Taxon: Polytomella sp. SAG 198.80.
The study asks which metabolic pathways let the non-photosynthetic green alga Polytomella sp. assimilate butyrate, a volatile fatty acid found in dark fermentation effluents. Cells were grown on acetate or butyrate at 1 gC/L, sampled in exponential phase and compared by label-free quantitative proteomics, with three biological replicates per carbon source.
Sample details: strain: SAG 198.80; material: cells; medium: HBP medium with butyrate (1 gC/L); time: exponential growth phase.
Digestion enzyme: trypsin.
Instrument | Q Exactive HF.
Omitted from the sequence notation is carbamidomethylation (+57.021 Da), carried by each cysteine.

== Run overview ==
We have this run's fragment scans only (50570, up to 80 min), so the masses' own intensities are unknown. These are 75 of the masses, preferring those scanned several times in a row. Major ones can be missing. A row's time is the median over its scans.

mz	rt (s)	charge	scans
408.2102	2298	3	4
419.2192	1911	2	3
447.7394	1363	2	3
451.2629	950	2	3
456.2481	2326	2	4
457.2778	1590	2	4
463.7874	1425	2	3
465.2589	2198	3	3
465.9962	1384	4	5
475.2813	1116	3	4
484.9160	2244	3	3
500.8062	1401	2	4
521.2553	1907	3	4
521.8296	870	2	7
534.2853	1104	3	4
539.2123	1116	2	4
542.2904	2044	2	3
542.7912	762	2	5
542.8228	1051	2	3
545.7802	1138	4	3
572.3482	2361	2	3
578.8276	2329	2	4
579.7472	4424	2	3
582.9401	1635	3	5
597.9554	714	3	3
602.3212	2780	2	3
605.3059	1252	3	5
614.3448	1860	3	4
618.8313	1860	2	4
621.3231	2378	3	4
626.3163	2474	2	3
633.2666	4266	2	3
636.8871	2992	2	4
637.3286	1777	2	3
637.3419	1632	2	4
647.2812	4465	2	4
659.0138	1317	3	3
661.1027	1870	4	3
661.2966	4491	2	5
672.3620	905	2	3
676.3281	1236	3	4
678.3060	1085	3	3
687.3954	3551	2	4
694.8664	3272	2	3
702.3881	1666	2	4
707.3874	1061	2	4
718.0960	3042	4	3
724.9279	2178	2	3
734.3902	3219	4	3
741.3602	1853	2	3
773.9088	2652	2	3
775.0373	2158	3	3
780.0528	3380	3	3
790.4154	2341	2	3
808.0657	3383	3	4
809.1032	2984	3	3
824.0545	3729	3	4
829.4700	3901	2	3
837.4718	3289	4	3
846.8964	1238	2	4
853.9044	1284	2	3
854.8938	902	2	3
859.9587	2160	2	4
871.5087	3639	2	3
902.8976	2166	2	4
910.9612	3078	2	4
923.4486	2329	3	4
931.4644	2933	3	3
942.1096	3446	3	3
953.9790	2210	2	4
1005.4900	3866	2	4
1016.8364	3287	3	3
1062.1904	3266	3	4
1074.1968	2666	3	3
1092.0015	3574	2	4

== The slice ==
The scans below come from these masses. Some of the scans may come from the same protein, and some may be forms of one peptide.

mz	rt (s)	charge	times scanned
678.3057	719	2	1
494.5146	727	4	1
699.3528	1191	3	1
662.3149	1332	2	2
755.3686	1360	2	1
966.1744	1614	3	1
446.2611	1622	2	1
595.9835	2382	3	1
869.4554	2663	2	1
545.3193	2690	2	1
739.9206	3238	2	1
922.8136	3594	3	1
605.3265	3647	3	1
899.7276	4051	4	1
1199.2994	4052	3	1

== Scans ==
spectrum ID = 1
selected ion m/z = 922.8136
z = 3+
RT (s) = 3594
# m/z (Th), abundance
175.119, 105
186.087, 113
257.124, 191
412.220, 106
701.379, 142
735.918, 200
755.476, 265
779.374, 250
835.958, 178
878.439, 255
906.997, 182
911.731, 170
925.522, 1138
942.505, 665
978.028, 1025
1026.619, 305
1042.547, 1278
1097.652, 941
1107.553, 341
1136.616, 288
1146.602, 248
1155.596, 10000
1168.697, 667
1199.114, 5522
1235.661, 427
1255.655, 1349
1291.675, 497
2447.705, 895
Peak labels:
175.119 y1
186.087 b2
257.124 b3
735.918 y13++
835.958 y15++
906.997 y17++
942.505 y18++
978.028 y19++
1042.547 y20++
1146.602 y22-H2O++
1155.596 y22++
1199.114 y23++
1255.655 y24++
Likeliest peptide: GQALSPEEAAAAAEALLRPTLTSDLDR (strong)

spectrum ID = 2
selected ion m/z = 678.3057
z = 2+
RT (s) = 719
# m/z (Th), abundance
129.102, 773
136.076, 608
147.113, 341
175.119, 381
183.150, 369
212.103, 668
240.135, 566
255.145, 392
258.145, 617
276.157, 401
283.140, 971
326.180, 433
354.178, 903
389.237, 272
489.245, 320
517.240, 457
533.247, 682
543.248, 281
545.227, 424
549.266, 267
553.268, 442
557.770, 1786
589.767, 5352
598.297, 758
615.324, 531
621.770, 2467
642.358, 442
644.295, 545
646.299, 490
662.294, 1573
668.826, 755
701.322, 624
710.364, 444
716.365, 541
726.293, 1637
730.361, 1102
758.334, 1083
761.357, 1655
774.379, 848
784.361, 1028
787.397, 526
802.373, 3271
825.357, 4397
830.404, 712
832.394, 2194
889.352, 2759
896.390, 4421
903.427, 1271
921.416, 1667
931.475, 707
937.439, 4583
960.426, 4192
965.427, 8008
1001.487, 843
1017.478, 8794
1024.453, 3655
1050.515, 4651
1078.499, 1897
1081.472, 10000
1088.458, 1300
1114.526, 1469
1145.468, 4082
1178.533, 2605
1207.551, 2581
Peak labels:
136.076 imm(Y)
175.119 y1
183.150 a2
533.247 y4-CH4SO
589.767 y11-CH4SO++
621.770 y11++
662.294 y5-CH4SO
726.293 y5
825.357 y6-CH4SO
889.352 y6
896.390 y7-CH4SO
1024.453 y9-CH4SO
1081.472 y10-CH4SO
1088.458 y9
1145.468 y10
1178.533 y11-CH4SO
Likeliest peptide: LPGGAAYEM(ox)QM(ox)R (strong)

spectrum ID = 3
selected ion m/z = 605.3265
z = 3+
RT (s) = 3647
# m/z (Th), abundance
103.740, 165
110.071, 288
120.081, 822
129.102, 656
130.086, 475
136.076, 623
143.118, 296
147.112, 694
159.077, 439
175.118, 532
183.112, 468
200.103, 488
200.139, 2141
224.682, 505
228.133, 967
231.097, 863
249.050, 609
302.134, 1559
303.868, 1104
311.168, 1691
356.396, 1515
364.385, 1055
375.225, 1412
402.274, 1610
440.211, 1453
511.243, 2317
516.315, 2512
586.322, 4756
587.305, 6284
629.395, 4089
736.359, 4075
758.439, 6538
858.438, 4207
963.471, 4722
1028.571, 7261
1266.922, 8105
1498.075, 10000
Peak labels:
129.102 y1-H2O
130.086 y1-NH3
147.112 y1
200.139 a2
228.133 b2
302.134 TEA internal
311.168 b3-H2O
402.274 y4
440.211 b4-H2O
511.243 b5-H2O
516.315 y5
629.395 y6
758.439 y7
1028.571 y10
Likeliest peptide: NLTEAVSAAAQELNAALK (strong)

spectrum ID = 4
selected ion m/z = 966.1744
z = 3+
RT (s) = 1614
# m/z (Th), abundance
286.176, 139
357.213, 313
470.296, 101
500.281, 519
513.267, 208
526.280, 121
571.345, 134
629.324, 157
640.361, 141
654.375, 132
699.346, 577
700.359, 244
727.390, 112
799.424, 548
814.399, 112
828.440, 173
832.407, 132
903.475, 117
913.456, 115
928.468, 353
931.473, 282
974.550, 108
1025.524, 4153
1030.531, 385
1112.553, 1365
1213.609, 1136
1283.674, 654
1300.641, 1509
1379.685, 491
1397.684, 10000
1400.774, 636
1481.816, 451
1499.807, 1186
Peak labels:
286.176 b3
357.213 b4
470.296 b5
500.281 y4
513.267 y9++
571.345 b6
629.324 y5
640.361 b7-H2O
699.346 y13++
700.359 y6
727.390 b8-H2O
799.424 y7
828.440 b9-H2O
913.456 y17++
928.468 y8
974.550 b10
1025.524 y9
1112.553 y10
1213.609 y11
1283.674 b13-H2O
1300.641 y12
1379.685 y13-H2O
1397.684 y13
1400.774 b14
1481.816 b15-H2O
1499.807 b15
Likeliest peptide: SVVAITSSTKPETVVPSTSPEVAEPVER (very strong)

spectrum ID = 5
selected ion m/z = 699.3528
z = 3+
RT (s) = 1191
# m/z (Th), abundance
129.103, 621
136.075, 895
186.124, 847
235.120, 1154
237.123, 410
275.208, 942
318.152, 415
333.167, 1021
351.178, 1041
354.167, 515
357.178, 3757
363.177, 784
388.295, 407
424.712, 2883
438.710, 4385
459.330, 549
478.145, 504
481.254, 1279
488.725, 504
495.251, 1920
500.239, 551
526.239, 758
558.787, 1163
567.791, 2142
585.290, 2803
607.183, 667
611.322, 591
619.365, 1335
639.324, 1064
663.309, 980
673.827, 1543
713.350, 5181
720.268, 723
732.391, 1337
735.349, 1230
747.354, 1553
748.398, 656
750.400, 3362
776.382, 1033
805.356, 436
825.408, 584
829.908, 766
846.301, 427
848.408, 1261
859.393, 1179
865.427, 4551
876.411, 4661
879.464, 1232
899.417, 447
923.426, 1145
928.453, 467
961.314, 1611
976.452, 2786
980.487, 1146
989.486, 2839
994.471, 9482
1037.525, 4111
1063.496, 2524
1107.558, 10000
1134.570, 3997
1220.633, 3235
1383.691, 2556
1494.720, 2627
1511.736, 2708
Peak labels: no assignments
Likeliest peptide: no confident match

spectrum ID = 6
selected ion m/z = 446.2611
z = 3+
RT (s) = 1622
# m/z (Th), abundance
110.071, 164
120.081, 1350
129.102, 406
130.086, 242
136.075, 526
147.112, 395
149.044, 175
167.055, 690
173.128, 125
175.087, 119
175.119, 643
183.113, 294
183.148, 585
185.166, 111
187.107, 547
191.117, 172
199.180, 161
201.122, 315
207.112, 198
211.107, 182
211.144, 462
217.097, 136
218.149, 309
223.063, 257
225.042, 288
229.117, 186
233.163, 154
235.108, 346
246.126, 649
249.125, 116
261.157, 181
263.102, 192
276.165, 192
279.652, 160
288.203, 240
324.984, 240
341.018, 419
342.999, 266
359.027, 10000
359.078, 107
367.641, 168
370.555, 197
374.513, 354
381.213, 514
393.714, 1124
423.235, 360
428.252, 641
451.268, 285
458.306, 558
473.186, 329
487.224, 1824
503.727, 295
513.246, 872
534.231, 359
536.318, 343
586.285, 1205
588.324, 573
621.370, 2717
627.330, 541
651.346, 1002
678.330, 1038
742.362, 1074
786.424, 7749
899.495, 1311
Peak labels:
110.071 imm(H)
136.075 imm(Y)
175.119 y1
211.107 b2-NH3
288.203 y2
370.555 y9+++
393.714 y6++
451.268 y3
588.324 y4
786.424 y6
Likeliest peptide: LNPIIPTHYIR (very strong)

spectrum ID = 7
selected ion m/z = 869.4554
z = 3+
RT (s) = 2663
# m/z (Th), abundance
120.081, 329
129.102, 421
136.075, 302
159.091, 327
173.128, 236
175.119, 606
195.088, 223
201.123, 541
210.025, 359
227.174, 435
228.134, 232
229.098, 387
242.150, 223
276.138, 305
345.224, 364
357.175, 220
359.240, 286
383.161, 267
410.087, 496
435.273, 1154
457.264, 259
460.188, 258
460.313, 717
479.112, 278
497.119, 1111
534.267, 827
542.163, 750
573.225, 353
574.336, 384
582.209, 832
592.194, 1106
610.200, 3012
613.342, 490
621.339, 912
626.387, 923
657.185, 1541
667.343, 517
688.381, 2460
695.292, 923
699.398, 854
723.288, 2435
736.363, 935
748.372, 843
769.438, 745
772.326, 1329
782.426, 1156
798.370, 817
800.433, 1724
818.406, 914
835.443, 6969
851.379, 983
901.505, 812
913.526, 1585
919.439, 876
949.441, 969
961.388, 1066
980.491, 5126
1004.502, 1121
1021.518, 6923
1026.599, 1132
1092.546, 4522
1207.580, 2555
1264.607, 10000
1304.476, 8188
Peak labels:
120.081 imm(F)
159.091 imm(W)
173.128 IS-CO internal
175.119 y1
201.123 IS internal
227.174 b2
345.224 y3
457.264 b8++
574.336 y5
688.381 y6
699.398 b6
782.426 b7-H2O
800.433 b7
818.406 y7-NH3
835.443 y7
913.526 b8
1004.502 y8-NH3
1021.518 y8
1026.599 b9
1092.546 y9
1207.580 y10
1264.607 y11
Likeliest peptide: ILTPHHTIISEVGDAWFNTQGLR via the M+1 peak (very strong)

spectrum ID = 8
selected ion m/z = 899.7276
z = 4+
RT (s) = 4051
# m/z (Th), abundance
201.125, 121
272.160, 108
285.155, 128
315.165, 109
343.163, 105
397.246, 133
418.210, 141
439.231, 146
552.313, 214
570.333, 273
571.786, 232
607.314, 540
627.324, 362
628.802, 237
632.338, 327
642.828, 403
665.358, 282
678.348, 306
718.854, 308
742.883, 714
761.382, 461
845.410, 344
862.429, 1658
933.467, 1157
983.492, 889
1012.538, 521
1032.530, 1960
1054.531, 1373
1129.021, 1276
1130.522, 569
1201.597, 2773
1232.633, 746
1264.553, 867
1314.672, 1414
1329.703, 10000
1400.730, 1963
Peak labels:
201.125 b2
272.160 b3
285.155 AAAA internal
315.165 TAAA internal
397.246 PSIV internal
418.210 y3
632.338 y5
665.358 y12++
761.382 y6
845.410 y7-NH3
862.429 y7
933.467 y8
1012.538 b11
1032.530 y9
1232.633 y11
1329.703 y12
1400.730 y13
Likeliest peptide: SIAPSIVADSASTAAAAAAAATAALAAPSIVATETINER (strong)

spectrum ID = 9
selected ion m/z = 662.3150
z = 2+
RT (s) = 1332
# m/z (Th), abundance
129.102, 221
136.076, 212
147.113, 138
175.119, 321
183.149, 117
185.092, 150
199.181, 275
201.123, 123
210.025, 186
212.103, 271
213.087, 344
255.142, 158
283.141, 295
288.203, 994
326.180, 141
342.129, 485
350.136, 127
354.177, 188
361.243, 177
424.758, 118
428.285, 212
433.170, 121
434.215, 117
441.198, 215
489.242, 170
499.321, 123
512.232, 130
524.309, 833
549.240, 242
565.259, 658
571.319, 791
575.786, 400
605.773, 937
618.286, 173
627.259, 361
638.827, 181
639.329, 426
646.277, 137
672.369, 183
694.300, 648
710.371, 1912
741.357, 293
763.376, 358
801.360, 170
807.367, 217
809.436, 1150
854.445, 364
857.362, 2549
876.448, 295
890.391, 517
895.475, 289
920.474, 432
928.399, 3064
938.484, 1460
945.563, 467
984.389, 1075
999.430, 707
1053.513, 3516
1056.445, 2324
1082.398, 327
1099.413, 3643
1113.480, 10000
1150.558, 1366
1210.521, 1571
Compared with scan 2, the neutral mass is about 31.98 Da lighter. Shared peaks include scan 2's y1. Moved by the same mass, divided by the ion's charge: that scan's y5 to 694.300, y6 to 857.362, y10 to 1113.480, y11++ to 605.773.
Peak labels:
136.076 imm(Y)
175.119 y1
183.149 a2
212.103 PGG internal
283.141 PGGA internal
354.177 PGGAA internal
434.215 y3
565.259 y4
605.773 y11++
694.300 y5
741.357 b8-H2O
857.362 y6
890.391 b9
928.399 y7
999.430 y8
1056.445 y9
1113.480 y10
1210.521 y11
Likeliest peptide: LPGGAAYEMQMR (very strong)

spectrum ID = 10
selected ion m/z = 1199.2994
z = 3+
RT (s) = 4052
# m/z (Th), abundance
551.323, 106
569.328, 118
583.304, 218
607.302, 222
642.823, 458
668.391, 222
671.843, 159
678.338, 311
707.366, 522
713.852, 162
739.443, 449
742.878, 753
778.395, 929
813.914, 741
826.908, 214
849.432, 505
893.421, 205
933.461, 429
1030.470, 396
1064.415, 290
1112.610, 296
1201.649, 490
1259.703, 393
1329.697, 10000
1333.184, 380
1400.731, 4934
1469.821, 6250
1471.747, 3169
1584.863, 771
The same neutral mass as scan 8, in a different charge state and at about the same time. The peaks in common include scan 8's y8, y12 and y13.
Peak labels:
551.323 b6-H2O
569.328 b6
583.304 PSIVAD internal
668.391 b7
739.443 b8
933.461 y8
1329.697 y12
1400.731 y13
1471.747 y14
1584.863 y15
Likeliest peptide: SIAPSIVADSASTAAAAAAAATAALAAPSIVATETINER (weak)

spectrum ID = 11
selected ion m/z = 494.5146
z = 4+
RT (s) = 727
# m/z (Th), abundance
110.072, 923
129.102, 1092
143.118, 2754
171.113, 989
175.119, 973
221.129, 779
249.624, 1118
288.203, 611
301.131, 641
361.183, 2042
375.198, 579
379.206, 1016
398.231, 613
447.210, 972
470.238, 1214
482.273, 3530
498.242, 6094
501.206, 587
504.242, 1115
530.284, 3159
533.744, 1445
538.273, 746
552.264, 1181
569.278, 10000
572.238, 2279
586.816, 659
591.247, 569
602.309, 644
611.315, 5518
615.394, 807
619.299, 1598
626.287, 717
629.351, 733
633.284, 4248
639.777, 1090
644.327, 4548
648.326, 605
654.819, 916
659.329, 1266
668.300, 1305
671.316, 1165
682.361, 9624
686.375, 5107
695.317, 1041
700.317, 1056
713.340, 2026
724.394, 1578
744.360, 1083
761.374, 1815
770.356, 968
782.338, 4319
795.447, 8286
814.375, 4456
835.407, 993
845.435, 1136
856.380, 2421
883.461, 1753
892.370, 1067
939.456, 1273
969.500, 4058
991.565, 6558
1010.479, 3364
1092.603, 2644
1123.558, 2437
Peak labels: no assignments
Likeliest peptide: no peptide assigned

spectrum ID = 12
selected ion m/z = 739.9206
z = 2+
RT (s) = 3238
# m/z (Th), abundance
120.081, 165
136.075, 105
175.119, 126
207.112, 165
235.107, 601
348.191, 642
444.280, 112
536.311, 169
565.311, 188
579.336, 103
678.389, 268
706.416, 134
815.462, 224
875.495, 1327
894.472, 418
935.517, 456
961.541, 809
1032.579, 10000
Peak labels:
120.081 imm(F)
136.075 imm(Y)
175.119 y1
207.112 a2
235.107 b2
348.191 b3
565.311 y5
678.389 y6
935.517 y9
1032.579 y10
Likeliest peptide: SFLVPGSILAGYVR (very strong)

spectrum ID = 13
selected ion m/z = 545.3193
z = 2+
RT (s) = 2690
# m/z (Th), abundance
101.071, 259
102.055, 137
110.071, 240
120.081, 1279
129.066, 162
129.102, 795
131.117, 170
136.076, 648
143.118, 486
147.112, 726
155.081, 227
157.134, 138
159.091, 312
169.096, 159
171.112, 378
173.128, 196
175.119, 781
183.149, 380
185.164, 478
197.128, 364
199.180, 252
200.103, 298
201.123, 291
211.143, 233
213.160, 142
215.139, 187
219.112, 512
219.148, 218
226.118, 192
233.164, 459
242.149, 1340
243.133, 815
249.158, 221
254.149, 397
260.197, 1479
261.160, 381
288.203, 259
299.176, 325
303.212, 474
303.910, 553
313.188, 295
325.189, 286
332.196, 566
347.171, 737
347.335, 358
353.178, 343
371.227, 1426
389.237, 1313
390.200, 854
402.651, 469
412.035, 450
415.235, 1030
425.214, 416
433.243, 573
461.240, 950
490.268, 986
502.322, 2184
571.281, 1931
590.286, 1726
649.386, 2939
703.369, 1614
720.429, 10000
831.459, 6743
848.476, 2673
Peak labels:
101.071 a2
102.055 imm(E)
120.081 imm(F)
129.066 b2
129.102 y1-H2O
143.118 GL-CO internal
147.112 y1
171.112 GL internal
200.103 QA internal
215.139 LE-CO internal
219.112 AF internal
233.164 FL-CO internal
242.149 b3
243.133 LE internal
260.197 y2
261.160 FL internal
313.188 LQA internal
332.196 AFL internal
347.171 QAF internal
353.178 b4-NH3
371.227 y3-H2O
389.237 y3
390.200 FLE internal
461.240 AFLE internal
502.322 y4
571.281 b6-NH3
649.386 y5
720.429 y6
831.459 y7-NH3
848.476 y7
Likeliest peptide: AGLQAFLELK (very strong)

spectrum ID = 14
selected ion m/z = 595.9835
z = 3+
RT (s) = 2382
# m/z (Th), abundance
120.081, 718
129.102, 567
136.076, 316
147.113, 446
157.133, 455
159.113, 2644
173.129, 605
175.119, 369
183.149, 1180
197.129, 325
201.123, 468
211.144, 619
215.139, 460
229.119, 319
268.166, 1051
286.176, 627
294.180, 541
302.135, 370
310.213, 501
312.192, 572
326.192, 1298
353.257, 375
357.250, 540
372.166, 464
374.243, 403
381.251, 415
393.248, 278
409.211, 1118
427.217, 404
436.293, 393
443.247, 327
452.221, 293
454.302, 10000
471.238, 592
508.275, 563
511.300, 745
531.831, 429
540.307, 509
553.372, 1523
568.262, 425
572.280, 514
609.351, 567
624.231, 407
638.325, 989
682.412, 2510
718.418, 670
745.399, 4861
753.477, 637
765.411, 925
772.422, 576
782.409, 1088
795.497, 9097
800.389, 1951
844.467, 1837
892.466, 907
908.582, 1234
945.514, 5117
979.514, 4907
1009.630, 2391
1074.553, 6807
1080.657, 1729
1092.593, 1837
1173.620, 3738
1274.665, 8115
Peak labels:
120.081 imm(F)
129.102 y1-H2O
147.113 y1
159.113 a2
294.180 PIT-H2O internal
302.135 b3
312.192 PIT internal
372.166 FSH internal
374.243 y3
427.217 DPIT internal
443.247 ITVE internal
452.221 SHVQ internal
471.238 VFSH internal
511.300 y4
540.307 PITVE internal
745.399 y6
844.467 y7
945.514 y8
1074.553 y9
1173.620 y10
1274.665 y11
Likeliest peptide: SVDPITVETVFSHVQK (very strong)

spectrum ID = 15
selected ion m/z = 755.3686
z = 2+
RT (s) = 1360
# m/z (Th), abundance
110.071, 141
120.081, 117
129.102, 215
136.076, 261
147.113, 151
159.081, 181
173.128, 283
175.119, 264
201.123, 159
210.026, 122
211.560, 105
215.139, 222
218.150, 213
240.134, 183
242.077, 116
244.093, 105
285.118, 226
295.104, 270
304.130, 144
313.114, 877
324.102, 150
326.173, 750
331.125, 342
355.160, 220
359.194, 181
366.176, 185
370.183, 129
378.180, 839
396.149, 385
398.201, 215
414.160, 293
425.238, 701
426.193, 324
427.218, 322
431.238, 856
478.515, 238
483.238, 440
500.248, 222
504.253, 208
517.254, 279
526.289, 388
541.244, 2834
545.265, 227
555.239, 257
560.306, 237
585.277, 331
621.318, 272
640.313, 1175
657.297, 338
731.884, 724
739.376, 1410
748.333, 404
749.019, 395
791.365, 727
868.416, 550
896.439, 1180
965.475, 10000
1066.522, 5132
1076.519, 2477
Peak labels:
129.102 y1-H2O
136.076 imm(Y)
147.113 y1
201.123 y2-NH3
215.139 IT internal
218.150 y2
244.093 b3
313.114 b4-H2O
324.102 YC internal
326.173 PEV internal
331.125 b4
359.194 GSIT internal
378.180 y3
425.238 PEVV internal
426.193 b5-H2O
427.218 TPEV internal
483.238 y8++
541.244 y4
640.313 y5
739.376 y6
748.333 PEVVYC internal
868.416 y7
965.475 y8
1066.522 y9
Likeliest peptide: ADGSITPEVVYCAK (very strong)

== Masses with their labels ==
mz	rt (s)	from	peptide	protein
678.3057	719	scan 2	LPGGAAYEM(ox)QM(ox)R	pyruvate decarboxylase (A0A7S0YE52)
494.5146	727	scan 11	unknown	-
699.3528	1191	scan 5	unknown	-
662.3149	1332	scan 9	LPGGAAYEMQMR	pyruvate decarboxylase (A0A7S0YE52)
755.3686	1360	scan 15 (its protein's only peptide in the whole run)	ADGSITPEVVYCAK	Histidinol dehydrogenase, chloroplastic (A0A7S0V3R9) (rests on one peptide)
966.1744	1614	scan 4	SVVAITSSTKPETVVPSTSPEVAEPVER	GBF-interacting protein 1 N-terminal domain-containing protein (A0A7S0V1V5)
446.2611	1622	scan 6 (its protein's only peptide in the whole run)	LNPIIPTHYIR	Uncharacterized protein (A0A7S0UXB1) (rests on one peptide)
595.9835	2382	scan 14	SVDPITVETVFSHVQK	pyruvate decarboxylase (A0A7S0YE52)
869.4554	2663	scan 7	ILTPHHTIISEVGDAWFNTQGLR via the M+1 peak	pyruvate decarboxylase (A0A7S0YE52)
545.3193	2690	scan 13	AGLQAFLELK	pyruvate decarboxylase (A0A7S0YE52)
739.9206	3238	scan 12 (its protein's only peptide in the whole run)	SFLVPGSILAGYVR	S1 motif domain-containing protein (A0A7S0YEY3) (rests on one peptide)
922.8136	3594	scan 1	GQALSPEEAAAAAEALLRPTLTSDLDR	Replication protein A subunit (A0A7S0ULP3)
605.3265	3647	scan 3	NLTEAVSAAAQELNAALK	pyruvate decarboxylase (A0A7S0YE52)
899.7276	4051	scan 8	SIAPSIVADSASTAAAAAAAATAALAAPSIVATETINER	GBF-interacting protein 1 N-terminal domain-containing protein (A0A7S0V1V5)
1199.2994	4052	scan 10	SIAPSIVADSASTAAAAAAAATAALAAPSIVATETINER (uncertain)	GBF-interacting protein 1 N-terminal domain-containing protein (A0A7S0V1V5), if the peptide is right

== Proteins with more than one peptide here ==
- Scans 2, 3, 7, 9, 13 and 14: 5 peptides of pyruvate decarboxylase (PPAR00522_LOCUS7740, A0A7S0YE52, Polytomella parva). These scans cover residues 202-219, 349-358 and 372-422 of its 577 residues.
- Scans 4 and 8: 2 peptides of GBF-interacting protein 1 N-terminal domain-containing protein (PPAR00522_LOCUS11381, A0A7S0V1V5, Polytomella parva). These scans cover residues 127-154 and 344-382 of its 632 residues. Scan 10 may belong here too.